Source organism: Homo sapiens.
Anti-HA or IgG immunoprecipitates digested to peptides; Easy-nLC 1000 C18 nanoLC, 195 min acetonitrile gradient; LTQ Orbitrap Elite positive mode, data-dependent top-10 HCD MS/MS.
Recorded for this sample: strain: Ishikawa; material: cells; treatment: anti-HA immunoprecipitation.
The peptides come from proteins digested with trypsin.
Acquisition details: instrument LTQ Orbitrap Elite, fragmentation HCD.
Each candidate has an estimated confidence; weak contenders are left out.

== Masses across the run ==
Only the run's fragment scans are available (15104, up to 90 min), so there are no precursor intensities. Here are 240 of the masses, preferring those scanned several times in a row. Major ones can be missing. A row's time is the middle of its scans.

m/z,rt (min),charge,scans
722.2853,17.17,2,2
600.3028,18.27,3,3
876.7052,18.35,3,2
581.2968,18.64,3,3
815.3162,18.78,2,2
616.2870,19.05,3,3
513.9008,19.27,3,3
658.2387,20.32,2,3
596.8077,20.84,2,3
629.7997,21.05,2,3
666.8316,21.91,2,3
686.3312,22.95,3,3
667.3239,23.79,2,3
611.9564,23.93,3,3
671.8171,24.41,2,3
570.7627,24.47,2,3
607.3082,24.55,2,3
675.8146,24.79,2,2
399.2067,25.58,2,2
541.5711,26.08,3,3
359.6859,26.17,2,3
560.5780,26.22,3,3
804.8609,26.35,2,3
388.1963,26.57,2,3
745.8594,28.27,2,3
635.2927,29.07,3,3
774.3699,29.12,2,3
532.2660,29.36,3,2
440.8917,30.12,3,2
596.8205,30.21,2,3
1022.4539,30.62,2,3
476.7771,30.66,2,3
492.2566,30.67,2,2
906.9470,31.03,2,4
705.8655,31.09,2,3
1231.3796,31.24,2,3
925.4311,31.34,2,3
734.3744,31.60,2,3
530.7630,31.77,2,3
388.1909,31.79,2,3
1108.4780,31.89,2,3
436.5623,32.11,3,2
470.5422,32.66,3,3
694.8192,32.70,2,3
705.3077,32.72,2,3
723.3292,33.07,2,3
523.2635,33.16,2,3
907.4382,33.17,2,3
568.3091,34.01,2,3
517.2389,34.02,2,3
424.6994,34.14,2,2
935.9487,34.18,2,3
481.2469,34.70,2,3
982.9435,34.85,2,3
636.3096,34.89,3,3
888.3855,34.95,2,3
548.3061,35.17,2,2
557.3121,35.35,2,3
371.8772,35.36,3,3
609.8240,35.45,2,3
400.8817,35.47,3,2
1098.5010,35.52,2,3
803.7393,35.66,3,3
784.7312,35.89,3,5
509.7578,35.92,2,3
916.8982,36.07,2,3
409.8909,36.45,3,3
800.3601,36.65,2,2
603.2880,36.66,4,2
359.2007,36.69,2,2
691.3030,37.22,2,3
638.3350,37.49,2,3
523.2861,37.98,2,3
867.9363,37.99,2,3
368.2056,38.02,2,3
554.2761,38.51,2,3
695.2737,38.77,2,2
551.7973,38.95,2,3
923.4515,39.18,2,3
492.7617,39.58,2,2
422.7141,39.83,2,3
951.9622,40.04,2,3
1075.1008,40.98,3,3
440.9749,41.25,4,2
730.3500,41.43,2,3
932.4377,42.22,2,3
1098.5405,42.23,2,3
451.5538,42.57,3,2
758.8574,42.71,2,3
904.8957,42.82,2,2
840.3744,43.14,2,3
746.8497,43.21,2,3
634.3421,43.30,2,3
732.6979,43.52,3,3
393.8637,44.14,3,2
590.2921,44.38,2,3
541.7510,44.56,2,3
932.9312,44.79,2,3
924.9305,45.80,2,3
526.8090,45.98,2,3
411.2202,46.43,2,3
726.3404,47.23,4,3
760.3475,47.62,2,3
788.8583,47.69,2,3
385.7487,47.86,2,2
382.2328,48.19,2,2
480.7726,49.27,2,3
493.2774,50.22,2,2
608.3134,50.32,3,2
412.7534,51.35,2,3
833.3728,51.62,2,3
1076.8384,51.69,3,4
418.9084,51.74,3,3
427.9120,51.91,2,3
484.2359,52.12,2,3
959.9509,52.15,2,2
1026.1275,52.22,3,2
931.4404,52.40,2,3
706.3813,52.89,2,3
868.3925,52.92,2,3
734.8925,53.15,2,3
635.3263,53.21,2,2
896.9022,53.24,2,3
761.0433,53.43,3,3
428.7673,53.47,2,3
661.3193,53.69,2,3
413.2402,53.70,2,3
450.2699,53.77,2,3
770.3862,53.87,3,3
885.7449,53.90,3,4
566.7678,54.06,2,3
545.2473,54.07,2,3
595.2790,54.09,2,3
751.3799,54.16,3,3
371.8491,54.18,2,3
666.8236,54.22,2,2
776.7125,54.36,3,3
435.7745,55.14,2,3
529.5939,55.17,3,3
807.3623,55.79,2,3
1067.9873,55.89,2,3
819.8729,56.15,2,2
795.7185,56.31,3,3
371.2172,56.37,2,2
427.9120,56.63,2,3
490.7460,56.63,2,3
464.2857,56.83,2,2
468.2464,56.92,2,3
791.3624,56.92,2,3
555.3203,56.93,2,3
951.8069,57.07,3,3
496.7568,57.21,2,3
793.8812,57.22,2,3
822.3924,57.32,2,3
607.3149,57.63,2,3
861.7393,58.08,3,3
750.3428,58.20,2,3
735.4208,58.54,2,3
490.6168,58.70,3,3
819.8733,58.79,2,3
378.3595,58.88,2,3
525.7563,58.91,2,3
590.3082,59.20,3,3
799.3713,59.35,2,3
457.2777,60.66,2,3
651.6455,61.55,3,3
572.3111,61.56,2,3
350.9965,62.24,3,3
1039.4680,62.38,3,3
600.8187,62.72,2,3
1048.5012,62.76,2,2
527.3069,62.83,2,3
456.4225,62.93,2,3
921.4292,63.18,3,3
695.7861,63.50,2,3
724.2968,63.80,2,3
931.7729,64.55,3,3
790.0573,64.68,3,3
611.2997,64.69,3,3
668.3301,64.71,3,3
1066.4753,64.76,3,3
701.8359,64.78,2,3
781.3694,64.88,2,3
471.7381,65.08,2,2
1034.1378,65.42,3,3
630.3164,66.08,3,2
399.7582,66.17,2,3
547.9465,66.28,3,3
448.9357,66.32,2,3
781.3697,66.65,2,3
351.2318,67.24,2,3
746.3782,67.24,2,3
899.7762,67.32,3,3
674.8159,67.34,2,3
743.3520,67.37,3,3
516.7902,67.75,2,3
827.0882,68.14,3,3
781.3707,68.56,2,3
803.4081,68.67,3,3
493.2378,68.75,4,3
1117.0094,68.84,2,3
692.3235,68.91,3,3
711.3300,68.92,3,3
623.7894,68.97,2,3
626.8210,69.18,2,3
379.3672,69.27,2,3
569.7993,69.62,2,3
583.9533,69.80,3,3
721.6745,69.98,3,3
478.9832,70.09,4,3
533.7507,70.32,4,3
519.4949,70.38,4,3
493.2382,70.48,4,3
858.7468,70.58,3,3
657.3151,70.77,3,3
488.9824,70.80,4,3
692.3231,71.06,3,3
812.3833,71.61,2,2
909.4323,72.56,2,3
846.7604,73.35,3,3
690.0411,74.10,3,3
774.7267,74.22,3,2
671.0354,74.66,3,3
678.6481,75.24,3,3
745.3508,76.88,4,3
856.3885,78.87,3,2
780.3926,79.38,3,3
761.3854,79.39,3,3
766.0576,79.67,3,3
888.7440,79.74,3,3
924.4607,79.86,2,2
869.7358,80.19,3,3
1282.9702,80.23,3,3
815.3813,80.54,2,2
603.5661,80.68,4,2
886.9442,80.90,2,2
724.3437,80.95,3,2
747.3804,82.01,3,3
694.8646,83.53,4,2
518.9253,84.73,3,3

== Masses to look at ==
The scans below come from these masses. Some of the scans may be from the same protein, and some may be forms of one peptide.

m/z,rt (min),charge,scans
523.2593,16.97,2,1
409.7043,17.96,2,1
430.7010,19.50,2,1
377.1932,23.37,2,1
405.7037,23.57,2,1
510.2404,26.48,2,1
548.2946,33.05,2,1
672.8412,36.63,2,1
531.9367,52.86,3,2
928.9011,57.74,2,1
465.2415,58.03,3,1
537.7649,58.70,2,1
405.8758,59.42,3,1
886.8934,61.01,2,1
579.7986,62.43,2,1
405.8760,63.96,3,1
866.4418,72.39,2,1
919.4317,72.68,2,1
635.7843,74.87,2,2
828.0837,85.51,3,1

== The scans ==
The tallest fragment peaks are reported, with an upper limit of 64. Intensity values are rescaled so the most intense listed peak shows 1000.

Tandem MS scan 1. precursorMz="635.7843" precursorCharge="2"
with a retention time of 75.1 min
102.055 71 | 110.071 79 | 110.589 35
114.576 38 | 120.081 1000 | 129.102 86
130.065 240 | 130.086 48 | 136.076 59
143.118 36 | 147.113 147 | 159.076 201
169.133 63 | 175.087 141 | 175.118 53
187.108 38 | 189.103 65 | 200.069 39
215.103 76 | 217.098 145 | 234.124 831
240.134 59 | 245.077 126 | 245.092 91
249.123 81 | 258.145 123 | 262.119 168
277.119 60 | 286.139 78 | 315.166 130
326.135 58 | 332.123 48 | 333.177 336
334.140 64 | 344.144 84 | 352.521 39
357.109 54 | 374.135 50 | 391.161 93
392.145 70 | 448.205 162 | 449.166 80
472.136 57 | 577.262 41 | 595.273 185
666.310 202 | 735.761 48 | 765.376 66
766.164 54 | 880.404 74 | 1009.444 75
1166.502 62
Sequence: NFEDVAFDE[Carbamidomethyl]K (confidence 75%); or anything else (confidence 25%)
Fragment assignments: E immonium (102.055); F immonium (120.081); y1-18 (129.102); y1-17 (130.086); y1 (147.113); internal-DV-28 (187.108); internal-DV (215.103); a2 (234.124); internal-ED (245.077); b2-17 (245.092); internal-FE-28 (249.123); b2 (262.119); internal-FE (277.119); internal-DVA (286.139); y2-18 (315.166); internal-EDV-18 (326.135); y2 (333.177); internal-AFD (334.140); internal-EDV (344.144); b3-17 (374.135); b3 (391.161); internal-FED (392.145); y3 (448.205); internal-FDE[Carbamidomethyl] (449.166); y4-18 (577.262); y4 (595.273); y5 (666.310); y6 (765.376); y7 (880.404); y8 (1009.444)

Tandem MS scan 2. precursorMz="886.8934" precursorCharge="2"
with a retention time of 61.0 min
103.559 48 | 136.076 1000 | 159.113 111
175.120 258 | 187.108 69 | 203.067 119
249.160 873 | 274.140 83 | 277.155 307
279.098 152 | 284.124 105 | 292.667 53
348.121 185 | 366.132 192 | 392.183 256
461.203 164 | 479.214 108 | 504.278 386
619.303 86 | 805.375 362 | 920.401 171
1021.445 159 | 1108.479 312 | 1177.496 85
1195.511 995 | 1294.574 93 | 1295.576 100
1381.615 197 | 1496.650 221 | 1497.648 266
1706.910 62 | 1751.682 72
Sequence: LYDSVSSTDGEDSLER (confidence 99%)
Fragment assignments: Y immonium (136.076); internal-SV-28 (159.113); y1 (175.120); internal-SV (187.108); internal-DS (203.067); a2 (249.160); internal-SVS (274.140); b2 (277.155); internal-YD (279.098); internal-YDS-18 (348.121); internal-YDS (366.132); b3 (392.183); b4-18 (461.203); b4 (479.214); y4 (504.278); y5 (619.303); y7 (805.375); y8 (920.401); y9 (1021.445); y10 (1108.479); y11-18 (1177.496); y11 (1195.511); y12 (1294.574); y12 isotope (1295.576); y13 (1381.615); y14 (1496.650); y14 isotope (1497.648)

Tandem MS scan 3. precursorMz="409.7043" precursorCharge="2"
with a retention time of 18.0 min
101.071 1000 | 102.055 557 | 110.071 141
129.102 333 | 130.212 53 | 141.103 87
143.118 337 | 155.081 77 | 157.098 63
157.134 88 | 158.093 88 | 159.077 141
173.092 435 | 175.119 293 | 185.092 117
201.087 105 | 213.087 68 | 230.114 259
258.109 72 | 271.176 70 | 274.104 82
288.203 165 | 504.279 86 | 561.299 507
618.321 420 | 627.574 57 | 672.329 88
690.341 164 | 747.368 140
Sequence: [Carbamidomethyl]-AEGSEIR (confidence 70%); or anything else (confidence 30%)
Fragment assignments: a1 (101.071); E immonium (102.055); y1-17 (158.093); y1 (175.119); a2 (230.114); b2 (258.109); y2-17 (271.176); internal-EGS (274.104); y2 (288.203); y4 (504.279); y5 (561.299); y6-18 (672.329); y6 (690.341)

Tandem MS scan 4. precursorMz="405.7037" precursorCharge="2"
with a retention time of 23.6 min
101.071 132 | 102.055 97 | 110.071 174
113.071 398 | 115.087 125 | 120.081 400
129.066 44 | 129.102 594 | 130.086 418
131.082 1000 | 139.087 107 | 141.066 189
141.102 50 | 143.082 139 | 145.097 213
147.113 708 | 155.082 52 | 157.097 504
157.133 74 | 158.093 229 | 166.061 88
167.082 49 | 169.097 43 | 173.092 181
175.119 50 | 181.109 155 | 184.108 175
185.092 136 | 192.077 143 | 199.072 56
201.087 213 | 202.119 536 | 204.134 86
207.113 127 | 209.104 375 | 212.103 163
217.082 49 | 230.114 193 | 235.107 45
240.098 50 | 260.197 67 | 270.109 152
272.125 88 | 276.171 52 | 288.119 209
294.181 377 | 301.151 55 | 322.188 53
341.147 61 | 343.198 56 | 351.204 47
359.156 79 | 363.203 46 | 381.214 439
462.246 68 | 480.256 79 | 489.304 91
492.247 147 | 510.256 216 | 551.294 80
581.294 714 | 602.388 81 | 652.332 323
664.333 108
Sequence: [Carbamidomethyl]-TAAESFK (confidence 90%)
Fragment assignments: E immonium (102.055); internal-AA-28 (115.087); F immonium (120.081); y1-18 (129.102); y1-17 (130.086); a1 (131.082); internal-AA (143.082); y1 (147.113); internal-AE-28 (173.092); internal-ES-18 (199.072); internal-AE (201.087); a2 (202.119); internal-SF-28 (207.113); b2-18 (212.103); internal-ES (217.082); b2 (230.114); internal-SF (235.107); internal-AES-18 (270.109); internal-AAE (272.125); y2-18 (276.171); internal-AES (288.119); y2 (294.181); b3 (301.151); internal-AAES (359.156); y3-18 (363.203); y3 (381.214); y4-18 (492.247); y4 (510.256); y5 (581.294); y6 (652.332)

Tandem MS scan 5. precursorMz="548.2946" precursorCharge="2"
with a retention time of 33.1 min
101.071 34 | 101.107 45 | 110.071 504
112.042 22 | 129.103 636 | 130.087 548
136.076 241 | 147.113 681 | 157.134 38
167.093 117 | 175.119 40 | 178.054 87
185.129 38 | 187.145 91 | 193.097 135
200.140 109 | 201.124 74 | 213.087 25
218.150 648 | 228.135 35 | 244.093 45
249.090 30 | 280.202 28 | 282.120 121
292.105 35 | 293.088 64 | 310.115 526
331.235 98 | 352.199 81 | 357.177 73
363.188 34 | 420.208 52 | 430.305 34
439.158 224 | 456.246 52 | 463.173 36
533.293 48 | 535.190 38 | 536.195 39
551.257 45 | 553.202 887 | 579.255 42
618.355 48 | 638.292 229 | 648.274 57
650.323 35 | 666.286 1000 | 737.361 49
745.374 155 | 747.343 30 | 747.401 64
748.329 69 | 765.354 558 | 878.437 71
Sequence: [Carbamidomethyl]-DHENIVIAK (confidence 70%); or anything else (confidence 30%)
Fragment assignments: K immonium (101.107); H immonium (110.071); y1-18 (129.103); y1-17 (130.087); y1 (147.113); internal-IA-28 (157.134); internal-IA (185.129); y2-18 (200.140); y2-17 (201.124); y2 (218.150); internal-NI (228.135); internal-EN (244.093); a2 (282.120); b2-18 (292.105); b2 (310.115); y3 (331.235); internal-ENI (357.177); y4 (430.305); b3 (439.158); internal-ENIV (456.246); b4-18 (535.190); b4 (553.202); a5 (638.292); b5-18 (648.274); b5 (666.286); a6 (737.361); b6-18 (747.343); b6-17 (748.329); b6 (765.354); b7 (878.437)

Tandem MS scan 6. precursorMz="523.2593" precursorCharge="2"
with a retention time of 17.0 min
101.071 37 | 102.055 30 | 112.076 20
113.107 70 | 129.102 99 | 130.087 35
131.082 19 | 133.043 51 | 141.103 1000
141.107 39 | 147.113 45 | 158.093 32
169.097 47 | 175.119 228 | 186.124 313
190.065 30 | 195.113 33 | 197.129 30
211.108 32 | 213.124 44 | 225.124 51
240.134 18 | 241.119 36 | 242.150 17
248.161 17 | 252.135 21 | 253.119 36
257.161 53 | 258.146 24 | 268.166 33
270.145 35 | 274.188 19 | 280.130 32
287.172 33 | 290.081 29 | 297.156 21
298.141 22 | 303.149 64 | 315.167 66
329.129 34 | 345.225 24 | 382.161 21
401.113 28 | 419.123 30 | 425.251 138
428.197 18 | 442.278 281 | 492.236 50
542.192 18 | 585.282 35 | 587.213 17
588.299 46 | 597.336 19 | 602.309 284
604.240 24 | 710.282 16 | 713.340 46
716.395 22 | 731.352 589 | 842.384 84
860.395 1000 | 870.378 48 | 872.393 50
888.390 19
Sequence: [Carbamidomethyl]-KEEC[Carbamidomethyl]PAVR (confidence 90%)
Fragment assignments: E immonium (102.055); C(cam) immonium (133.043); internal-PA-28 (141.103); y1-17 (158.093); internal-PA (169.097); y1 (175.119); b1 (186.124); y2-17 (257.161); internal-PAV (268.166); y2 (274.188); a2 (287.172); internal-EC[Carbamidomethyl] (290.081); b2-18 (297.156); b2-17 (298.141); b2 (315.167); internal-C[Carbamidomethyl]PA (329.129); y3 (345.225); internal-EEC[Carbamidomethyl]-18 (401.113); internal-EEC[Carbamidomethyl] (419.123); y4-17 (425.251); internal-C[Carbamidomethyl]PAV (428.197); y4 (442.278); y5-17 (585.282); b4-17 (587.213); y5 (602.309); b4 (604.240); y6-18 (713.340); y6 (731.352); y7-18 (842.384); y7 (860.395)

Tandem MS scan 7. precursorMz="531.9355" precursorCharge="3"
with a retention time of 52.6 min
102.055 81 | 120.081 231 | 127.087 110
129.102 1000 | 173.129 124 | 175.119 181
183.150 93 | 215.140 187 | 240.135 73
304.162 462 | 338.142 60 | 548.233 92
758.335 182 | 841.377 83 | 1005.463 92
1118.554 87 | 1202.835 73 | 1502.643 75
Sequence: KKTGYGELNGNAGER (confidence 60%); or anything else (confidence 40%)
Fragment assignments: E immonium (102.055); b2(2+) (129.102); y1 (175.119); y2 (304.162)

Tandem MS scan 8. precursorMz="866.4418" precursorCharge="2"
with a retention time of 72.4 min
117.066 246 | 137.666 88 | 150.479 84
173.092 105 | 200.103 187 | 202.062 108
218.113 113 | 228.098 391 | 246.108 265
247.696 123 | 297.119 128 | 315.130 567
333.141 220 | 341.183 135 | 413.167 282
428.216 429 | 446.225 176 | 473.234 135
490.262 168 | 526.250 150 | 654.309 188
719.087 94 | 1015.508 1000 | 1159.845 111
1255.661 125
Sequence: [Carbamidomethyl]-STSLASIPGEEIQQSK (confidence 40%); or anything else (confidence 60%)
Fragment assignments: a1 (117.066); a2 (218.113); b2-18 (228.098); b2 (246.108); b3-18 (315.130); b3 (333.141); internal-PGEE (413.167); b4-18 (428.216); b4 (446.225); y4-17 (473.234); y4 (490.262); internal-PGEEI (526.250); internal-PGEEIQ (654.309); y9 (1015.508)

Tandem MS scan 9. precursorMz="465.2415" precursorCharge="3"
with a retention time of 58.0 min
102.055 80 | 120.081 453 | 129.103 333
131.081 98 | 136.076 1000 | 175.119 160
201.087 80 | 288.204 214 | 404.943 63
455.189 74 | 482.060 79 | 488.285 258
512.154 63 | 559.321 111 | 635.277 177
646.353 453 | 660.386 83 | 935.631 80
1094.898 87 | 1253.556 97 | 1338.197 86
Sequence: KDGNGYISAAELR (confidence 99%)
Fragment assignments: E immonium (102.055); Y immonium (136.076); y1 (175.119); internal-AE (201.087); y2 (288.204); b5-17 (455.189); y4 (488.285); y5 (559.321); b6 (635.277); y6 (646.353)

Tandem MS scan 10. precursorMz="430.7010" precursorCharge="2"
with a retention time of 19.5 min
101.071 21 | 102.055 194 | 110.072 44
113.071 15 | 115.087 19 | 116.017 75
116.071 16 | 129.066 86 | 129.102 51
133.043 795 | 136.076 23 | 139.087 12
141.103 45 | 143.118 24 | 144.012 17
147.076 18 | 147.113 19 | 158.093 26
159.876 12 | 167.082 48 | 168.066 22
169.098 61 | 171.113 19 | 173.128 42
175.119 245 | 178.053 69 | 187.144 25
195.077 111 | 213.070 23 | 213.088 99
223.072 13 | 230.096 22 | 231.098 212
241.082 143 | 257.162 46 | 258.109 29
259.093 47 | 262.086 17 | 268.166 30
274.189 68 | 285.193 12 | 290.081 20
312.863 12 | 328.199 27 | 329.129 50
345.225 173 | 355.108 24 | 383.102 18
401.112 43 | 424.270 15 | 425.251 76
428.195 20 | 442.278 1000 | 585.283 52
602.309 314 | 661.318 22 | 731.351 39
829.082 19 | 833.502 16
Compared with scan 6, the neutral mass is about 185.12 Da lighter. Recurring here: scan 6's y1, y2, y3, y4, y5 and y6.
Sequence: EEC[Carbamidomethyl]PAVR (confidence 99%)
Fragment assignments: a1 (102.055); C(cam) immonium (133.043); internal-PA-28 (141.103); internal-AV-28 (143.118); y1-17 (158.093); internal-PA (169.098); internal-AV (171.113); y1 (175.119); a2 (231.098); b2-18 (241.082); y2-17 (257.162); b2 (259.093); internal-EC[Carbamidomethyl]-28 (262.086); internal-PAV (268.166); y2 (274.189); internal-EC[Carbamidomethyl] (290.081); y3-17 (328.199); internal-C[Carbamidomethyl]PA (329.129); y3 (345.225); b3-18 (401.112); y4-18 (424.270); y4-17 (425.251); internal-C[Carbamidomethyl]PAV (428.195); y4 (442.278); y5-17 (585.283); y5 (602.309); y6 (731.351)

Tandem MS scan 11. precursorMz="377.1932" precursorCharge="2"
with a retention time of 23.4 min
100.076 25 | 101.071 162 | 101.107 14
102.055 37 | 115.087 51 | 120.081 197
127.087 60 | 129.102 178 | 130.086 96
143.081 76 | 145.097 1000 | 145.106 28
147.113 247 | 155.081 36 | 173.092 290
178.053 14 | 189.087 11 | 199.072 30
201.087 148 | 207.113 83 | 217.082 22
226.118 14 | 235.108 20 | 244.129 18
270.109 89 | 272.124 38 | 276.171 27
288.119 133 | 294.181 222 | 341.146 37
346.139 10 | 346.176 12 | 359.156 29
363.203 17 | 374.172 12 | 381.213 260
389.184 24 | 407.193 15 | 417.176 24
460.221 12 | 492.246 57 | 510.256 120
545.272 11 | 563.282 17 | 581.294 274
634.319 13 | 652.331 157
Against scan 4, this peptide measures about 57.02 Da lighter. Recurring here: scan 4's y1, y2, y3, y4, y5 and y6. Moved by the same mass: scan 4's b2 to 173.092, b3 to 244.129.
Sequence: TAAESFK (confidence 99%)
Fragment assignments: K immonium (101.107); E immonium (102.055); internal-AA-28 (115.087); F immonium (120.081); y1-18 (129.102); y1-17 (130.086); internal-AA (143.081); a2 (145.097); y1 (147.113); b2-18 (155.081); b2 (173.092); internal-ES-28 (189.087); internal-ES-18 (199.072); internal-AE (201.087); internal-SF-28 (207.113); internal-ES (217.082); b3-18 (226.118); internal-SF (235.108); b3 (244.129); internal-AES-18 (270.109); internal-AAE (272.124); y2-18 (276.171); internal-AES (288.119); y2 (294.181); internal-AAES (359.156); y3-18 (363.203); y3 (381.213); y4-18 (492.246); y4 (510.256); y5-18 (563.282); y5 (581.294); y6-18 (634.319); y6 (652.331)

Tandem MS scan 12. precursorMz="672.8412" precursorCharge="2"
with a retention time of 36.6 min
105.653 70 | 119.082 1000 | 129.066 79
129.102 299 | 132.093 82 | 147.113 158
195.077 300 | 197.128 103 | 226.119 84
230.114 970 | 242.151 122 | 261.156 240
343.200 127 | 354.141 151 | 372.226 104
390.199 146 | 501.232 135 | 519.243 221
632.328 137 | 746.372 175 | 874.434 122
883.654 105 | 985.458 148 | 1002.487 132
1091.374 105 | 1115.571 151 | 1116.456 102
Sequence: TQLQQNIEENK (confidence 99%)
Fragment assignments: y1-18 (129.102); y1 (147.113); b2 (230.114); internal-QL (242.151); y2 (261.156); b3 (343.200); y3 (390.199); y4-18 (501.232); y4 (519.243); y5 (632.328); y6 (746.372); y7 (874.434); y8-17 (985.458); y8 (1002.487); y9 (1115.571)

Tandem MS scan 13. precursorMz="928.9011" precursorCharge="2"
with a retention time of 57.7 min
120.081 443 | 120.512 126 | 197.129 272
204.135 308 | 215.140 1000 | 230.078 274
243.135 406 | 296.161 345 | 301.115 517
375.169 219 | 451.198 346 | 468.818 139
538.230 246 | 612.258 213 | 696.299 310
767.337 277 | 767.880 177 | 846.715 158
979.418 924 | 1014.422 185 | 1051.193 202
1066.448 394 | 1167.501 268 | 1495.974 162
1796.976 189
Sequence: ELAGGDFTSPDASASSC[Carbamidomethyl]GK (confidence 99%)
Fragment assignments: F immonium (120.081); y2 (204.135); a2 (215.140); internal-GGD (230.078); b2 (243.135); b3-18 (296.161); internal-AGGD (301.115); y4 (451.198); y5 (538.230); y7 (696.299); y8 (767.337); y10 (979.418); y11 (1066.448); y12 (1167.501)

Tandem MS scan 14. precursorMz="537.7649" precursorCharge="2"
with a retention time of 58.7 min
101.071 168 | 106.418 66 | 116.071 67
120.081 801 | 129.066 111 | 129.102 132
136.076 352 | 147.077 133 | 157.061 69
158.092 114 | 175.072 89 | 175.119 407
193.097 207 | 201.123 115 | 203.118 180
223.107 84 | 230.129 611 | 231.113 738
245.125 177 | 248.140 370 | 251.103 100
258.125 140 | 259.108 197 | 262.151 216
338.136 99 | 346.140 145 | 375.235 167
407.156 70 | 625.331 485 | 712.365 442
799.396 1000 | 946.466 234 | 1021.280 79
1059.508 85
Sequence: QFSSSYLSR (confidence 99%)
Fragment assignments: a1 (101.071); F immonium (120.081); Y immonium (136.076); internal-SS-28 (147.077); internal-SS-18 (157.061); y1-17 (158.092); internal-SS (175.072); y1 (175.119); internal-LS (201.123); internal-SY-28 (223.107); y2-17 (245.125); a2 (248.140); internal-SY (251.103); b2-18 (258.125); b2-17 (259.108); y2 (262.151); internal-SSY (338.136); b3-17 (346.140); y3 (375.235); y5 (625.331); y6 (712.365); y7 (799.396); y8 (946.466)

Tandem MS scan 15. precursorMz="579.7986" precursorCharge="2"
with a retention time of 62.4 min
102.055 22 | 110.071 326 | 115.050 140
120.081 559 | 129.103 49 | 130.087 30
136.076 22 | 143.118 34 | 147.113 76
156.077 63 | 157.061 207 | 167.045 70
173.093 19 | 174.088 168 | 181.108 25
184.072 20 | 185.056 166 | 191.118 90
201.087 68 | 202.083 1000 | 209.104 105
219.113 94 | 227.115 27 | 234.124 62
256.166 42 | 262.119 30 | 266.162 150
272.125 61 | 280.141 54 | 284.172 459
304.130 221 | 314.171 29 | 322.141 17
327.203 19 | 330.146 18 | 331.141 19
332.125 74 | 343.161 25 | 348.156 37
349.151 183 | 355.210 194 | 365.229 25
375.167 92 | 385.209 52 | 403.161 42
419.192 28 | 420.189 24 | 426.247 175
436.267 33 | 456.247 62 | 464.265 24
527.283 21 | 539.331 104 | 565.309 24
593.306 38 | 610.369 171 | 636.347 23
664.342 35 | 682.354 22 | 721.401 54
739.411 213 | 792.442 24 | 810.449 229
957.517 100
Sequence: SNFAEALAAHK (confidence 99%)
Fragment assignments: E immonium (102.055); H immonium (110.071); F immonium (120.081); y1-18 (129.103); y1-17 (130.087); y1 (147.113); internal-AE-28 (173.093); a2 (174.088); internal-AH-28 (181.108); b2-18 (184.072); b2-17 (185.056); internal-FA-28 (191.118); internal-AE (201.087); b2 (202.083); internal-AH (209.104); internal-FA (219.113); internal-NF-28 (234.124); internal-ALA (256.166); internal-NF (262.119); y2-18 (266.162); internal-AEA (272.125); internal-AAH (280.141); y2 (284.172); internal-EAL (314.171); internal-ALAA (327.203); internal-FAE-18 (330.146); b3-18 (331.141); b3-17 (332.125); internal-FAE (348.156); b3 (349.151); y3 (355.210); internal-AEAL (385.209); b4-17 (403.161); internal-FAEA (419.192); b4 (420.189); y4 (426.247); y10-18(2+) (527.283); y5 (539.331); y6 (610.369); y7-18 (721.401); y7 (739.411); y8-18 (792.442); y8 (810.449); y9 (957.517)

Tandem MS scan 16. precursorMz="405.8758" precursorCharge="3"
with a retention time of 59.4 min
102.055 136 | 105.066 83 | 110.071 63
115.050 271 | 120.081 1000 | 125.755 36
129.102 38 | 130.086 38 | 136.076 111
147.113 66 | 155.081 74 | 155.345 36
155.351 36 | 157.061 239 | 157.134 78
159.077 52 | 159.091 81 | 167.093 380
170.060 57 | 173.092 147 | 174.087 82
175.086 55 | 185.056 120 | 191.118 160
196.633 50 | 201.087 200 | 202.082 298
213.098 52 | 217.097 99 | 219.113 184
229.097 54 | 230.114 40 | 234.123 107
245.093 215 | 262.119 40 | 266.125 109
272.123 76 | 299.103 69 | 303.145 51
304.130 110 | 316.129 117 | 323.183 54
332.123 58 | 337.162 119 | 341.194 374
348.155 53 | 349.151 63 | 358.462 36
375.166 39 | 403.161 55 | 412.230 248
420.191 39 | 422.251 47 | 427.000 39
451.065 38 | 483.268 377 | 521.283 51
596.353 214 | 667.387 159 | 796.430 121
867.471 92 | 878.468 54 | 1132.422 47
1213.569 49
Against scan 15, the neutral mass is about 57.02 Da heavier. Recurring here: scan 15's b2, b3, b4 and y1. Moved by the same mass: scan 15's y2 to 341.194, y3 to 412.230, y4 to 483.268, y5 to 596.353, y6 to 667.387.
Sequence: SNFAEALAAH[Carbamidomethyl]K (confidence 90%)
Fragment assignments: E immonium (102.055); H immonium (110.071); F immonium (120.081); y1-18 (129.102); y1-17 (130.086); y1 (147.113); internal-AE-28 (173.092); a2 (174.087); b2-17 (185.056); internal-FA-28 (191.118); internal-AE (201.087); b2 (202.082); internal-FA (219.113); internal-NF-28 (234.123); internal-NF (262.119); internal-AH[Carbamidomethyl] (266.125); internal-AEA (272.123); y2-18 (323.183); b3-17 (332.123); internal-AAH[Carbamidomethyl] (337.162); y2 (341.194); internal-FAE (348.155); b3 (349.151); b4-17 (403.161); y3 (412.230); b4 (420.191); y4 (483.268); y5 (596.353); y6 (667.387); y7 (796.430); y8 (867.471)

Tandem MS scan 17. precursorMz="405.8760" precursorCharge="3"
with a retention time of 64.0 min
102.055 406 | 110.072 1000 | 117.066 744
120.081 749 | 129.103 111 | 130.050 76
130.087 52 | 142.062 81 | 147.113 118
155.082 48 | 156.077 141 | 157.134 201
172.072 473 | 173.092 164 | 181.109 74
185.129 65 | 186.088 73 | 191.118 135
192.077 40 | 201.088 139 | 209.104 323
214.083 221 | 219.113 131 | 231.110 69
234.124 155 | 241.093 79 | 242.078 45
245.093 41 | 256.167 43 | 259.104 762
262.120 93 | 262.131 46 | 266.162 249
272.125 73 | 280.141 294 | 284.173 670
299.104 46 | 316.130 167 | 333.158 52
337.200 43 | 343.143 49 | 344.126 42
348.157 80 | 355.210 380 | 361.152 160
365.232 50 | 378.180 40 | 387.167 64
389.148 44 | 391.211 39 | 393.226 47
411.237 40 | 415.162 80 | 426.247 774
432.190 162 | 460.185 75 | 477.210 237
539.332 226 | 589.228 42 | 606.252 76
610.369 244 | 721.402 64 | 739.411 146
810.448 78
Relative to scan 15, this peptide measures about 57.02 Da heavier. Recurring here: that scan's y1, y2, y3, y4, y5, y6, y7 and y8. Moved by the same mass: scan 15's b2 to 259.104, b4 to 477.210.
Sequence: [Carbamidomethyl]-SNFAEALAAHK (confidence 70%); or anything else (confidence 30%)
Fragment assignments: E immonium (102.055); H immonium (110.072); a1 (117.066); F immonium (120.081); y1-18 (129.103); y1-17 (130.087); y1 (147.113); internal-AL-28 (157.134); internal-AE-28 (173.092); internal-AH-28 (181.109); internal-AL (185.129); internal-FA-28 (191.118); internal-AE (201.088); internal-AH (209.104); internal-FA (219.113); a2 (231.110); internal-NF-28 (234.124); b2-18 (241.093); b2-17 (242.078); internal-ALA (256.167); b2 (259.104); internal-NF (262.120); y2-18 (266.162); internal-AEA (272.125); internal-AAH (280.141); y2 (284.173); internal-NFA (333.158); y3-18 (337.200); internal-FAE (348.157); y3 (355.210); a3 (378.180); b3-17 (389.148); internal-LAAH (393.226); y4 (426.247); b4-17 (460.185); b4 (477.210); y5 (539.332); b5-17 (589.228); b5 (606.252); y6 (610.369); y7-18 (721.402); y7 (739.411); y8 (810.448)

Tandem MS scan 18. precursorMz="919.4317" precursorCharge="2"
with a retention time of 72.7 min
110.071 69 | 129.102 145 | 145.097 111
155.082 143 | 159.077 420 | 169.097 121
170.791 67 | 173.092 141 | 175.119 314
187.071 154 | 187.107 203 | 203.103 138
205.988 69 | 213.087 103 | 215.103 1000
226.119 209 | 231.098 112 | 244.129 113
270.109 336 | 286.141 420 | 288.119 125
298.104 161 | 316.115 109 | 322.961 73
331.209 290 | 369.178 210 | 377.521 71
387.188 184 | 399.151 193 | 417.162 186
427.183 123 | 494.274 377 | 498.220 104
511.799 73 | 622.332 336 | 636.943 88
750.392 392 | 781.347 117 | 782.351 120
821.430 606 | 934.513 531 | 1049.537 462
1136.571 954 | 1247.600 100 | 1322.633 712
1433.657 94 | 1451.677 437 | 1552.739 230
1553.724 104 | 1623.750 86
Sequence: VDATEE[Carbamidomethyl]SDLAQQYGVR (confidence 90%)
Fragment assignments: internal-AT-28 (145.097); internal-AT-18 (155.082); internal-DA-28 (159.077); internal-AT (173.092); y1 (175.119); internal-DA (187.071); a2 (187.107); internal-TE-28 (203.103); internal-TE-18 (213.087); b2 (215.103); internal-TE (231.098); internal-DAT-18 (270.109); b3 (286.141); internal-DAT (288.119); internal-EE[Carbamidomethyl]-18 (298.104); internal-EE[Carbamidomethyl] (316.115); y3 (331.209); b4-18 (369.178); b4 (387.188); internal-TEE[Carbamidomethyl]-18 (399.151); internal-TEE[Carbamidomethyl] (417.162); y4 (494.274); b5-18 (498.220); y5 (622.332); y6 (750.392); y7 (821.430); y8 (934.513); y9 (1049.537); y10 (1136.571); y11 (1322.633); y12-18 (1433.657); y12 (1451.677); y13 (1552.739); y14 (1623.750)

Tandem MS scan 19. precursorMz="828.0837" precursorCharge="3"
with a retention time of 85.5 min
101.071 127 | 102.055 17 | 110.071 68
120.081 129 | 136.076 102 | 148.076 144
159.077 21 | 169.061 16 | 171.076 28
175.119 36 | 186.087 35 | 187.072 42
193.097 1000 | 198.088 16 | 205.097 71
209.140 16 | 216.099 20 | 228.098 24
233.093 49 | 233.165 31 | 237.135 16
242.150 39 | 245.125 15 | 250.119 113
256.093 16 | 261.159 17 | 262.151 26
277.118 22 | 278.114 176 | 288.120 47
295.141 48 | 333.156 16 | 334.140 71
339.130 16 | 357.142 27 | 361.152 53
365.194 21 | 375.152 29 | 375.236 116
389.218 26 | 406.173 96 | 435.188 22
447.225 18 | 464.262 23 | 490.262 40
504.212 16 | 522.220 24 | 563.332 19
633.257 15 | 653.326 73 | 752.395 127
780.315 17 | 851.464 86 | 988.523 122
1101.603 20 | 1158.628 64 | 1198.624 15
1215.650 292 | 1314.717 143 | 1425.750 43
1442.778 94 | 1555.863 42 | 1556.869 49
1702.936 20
Sequence: [Carbamidomethyl]-YGQSTGEFLQVGGIHVVYDLSR (confidence 75%); or anything else (confidence 25%)
Fragment assignments: Q immonium (101.071); E immonium (102.055); H immonium (110.071); F immonium (120.081); Y immonium (136.076); internal-TG (159.077); internal-GE-18 (169.061); y1 (175.119); internal-GQ (186.087); internal-GE (187.072); a1 (193.097); internal-QS-18 (198.088); internal-HV-28 (209.140); internal-QS (216.099); internal-FL-28 (233.165); internal-HV (237.135); internal-LQ (242.150); y2-17 (245.125); a2 (250.119); internal-FL (261.159); y2 (262.151); internal-EF (277.118); b2 (278.114); internal-TGE (288.120); internal-GEF (334.140); internal-GGIH (365.194); internal-STGE (375.152); y3 (375.236); internal-FLQ (389.218); b3 (406.173); internal-TGEF (435.188); internal-GEFL (447.225); y4 (490.262); y5 (653.326); y6 (752.395); b7 (780.315); y7 (851.464); y8 (988.523); y9 (1101.603); y10 (1158.628); y11-17 (1198.624); y11 (1215.650); y12 (1314.717); y13-17 (1425.750); y13 (1442.778); y14 (1555.863); y14 isotope (1556.869); y15 (1702.936)

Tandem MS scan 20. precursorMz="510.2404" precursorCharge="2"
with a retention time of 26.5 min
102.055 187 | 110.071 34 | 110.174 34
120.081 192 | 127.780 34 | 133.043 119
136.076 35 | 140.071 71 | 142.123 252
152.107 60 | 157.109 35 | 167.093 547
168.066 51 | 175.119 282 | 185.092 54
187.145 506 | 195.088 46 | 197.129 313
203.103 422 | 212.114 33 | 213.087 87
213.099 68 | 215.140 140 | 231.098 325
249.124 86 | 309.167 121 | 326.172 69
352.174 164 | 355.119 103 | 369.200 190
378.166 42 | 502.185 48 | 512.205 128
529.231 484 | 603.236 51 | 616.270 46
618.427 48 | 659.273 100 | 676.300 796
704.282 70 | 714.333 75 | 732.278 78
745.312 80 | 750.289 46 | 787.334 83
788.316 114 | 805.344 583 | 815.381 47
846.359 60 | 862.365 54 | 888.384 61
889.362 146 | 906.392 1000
Sequence: ITEFC[Carbamidomethyl]H[Carbamidomethyl]R (confidence 90%)
Fragment assignments: E immonium (102.055); H immonium (110.071); F immonium (120.081); C(cam) immonium (133.043); y1-18 (157.109); y1 (175.119); a2 (187.145); b2-18 (197.129); internal-TE-28 (203.103); internal-TE-18 (213.087); b2 (215.140); internal-TE (231.098); b3-18 (326.172); y2-17 (352.174); internal-C[Carbamidomethyl]H[Carbamidomethyl] (355.119); y2 (369.200); internal-TEF (378.166); internal-FC[Carbamidomethyl]H[Carbamidomethyl] (502.185); y3-17 (512.205); y3 (529.231); y4-17 (659.273); y4 (676.300); y5-18 (787.334); y5-17 (788.316); y5 (805.344); y6-18 (888.384); y6-17 (889.362); y6 (906.392)

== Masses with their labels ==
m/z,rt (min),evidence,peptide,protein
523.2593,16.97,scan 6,[Carbamidomethyl]-KEEC[Carbamidomethyl]PAVR,P4HB
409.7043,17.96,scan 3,[Carbamidomethyl]-AEGSEIR (uncertain),"P4HB, if the peptide is right"
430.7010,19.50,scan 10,EEC[Carbamidomethyl]PAVR,P4HB
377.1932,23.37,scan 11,TAAESFK,P4HB
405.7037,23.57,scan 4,[Carbamidomethyl]-TAAESFK,P4HB
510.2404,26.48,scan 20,ITEFC[Carbamidomethyl]H[Carbamidomethyl]R,P4HB
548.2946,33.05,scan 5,[Carbamidomethyl]-DHENIVIAK (uncertain),"P4HB, if the peptide is right"
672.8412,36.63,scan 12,TQLQQNIEENK,PPP1R9A
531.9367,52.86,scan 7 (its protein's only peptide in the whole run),KKTGYGELNGNAGER (uncertain),"NUFIP2, if the peptide is right (rests on one peptide)"
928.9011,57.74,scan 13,ELAGGDFTSPDASASSC[Carbamidomethyl]GK,PPP1R9A
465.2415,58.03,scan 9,KDGNGYISAAELR,CALM1
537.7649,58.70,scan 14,QFSSSYLSR,"KRT9 (or a close relative), a contaminant"
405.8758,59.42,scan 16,SNFAEALAAH[Carbamidomethyl]K,P4HB
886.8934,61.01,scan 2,LYDSVSSTDGEDSLER,PPP1R9A
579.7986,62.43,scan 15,SNFAEALAAHK,P4HB
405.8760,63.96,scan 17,[Carbamidomethyl]-SNFAEALAAHK (uncertain),"P4HB, if the peptide is right"
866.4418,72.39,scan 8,[Carbamidomethyl]-STSLASIPGEEIQQSK (only a guess),"PPP1R9A, if the peptide is right"
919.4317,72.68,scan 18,VDATEE[Carbamidomethyl]SDLAQQYGVR,P4HB
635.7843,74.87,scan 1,NFEDVAFDE[Carbamidomethyl]K (uncertain),"P4HB, if the peptide is right"
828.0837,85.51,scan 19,[Carbamidomethyl]-YGQSTGEFLQVGGIHVVYDLSR (uncertain),"NT5E, if the peptide is right"

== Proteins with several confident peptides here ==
- Scans 2, 12 and 13: 3 peptides of Neurabin-1 (PPP1R9A, Q9ULJ8). These scans cover residues 363-381, 716-726 and 903-918 of its 1098 residues. Scan 8 may belong here too.
- Scans 4, 6, 10, 11, 15, 16, 18 and 20: 6 peptides of Protein disulfide-isomerase (P4HB, P07237). These scans cover residues 32-42, 82-97, 277-283, 309-316 and 339-345 of its 508 residues. Scans 1, 3, 5 and 17 may belong here too.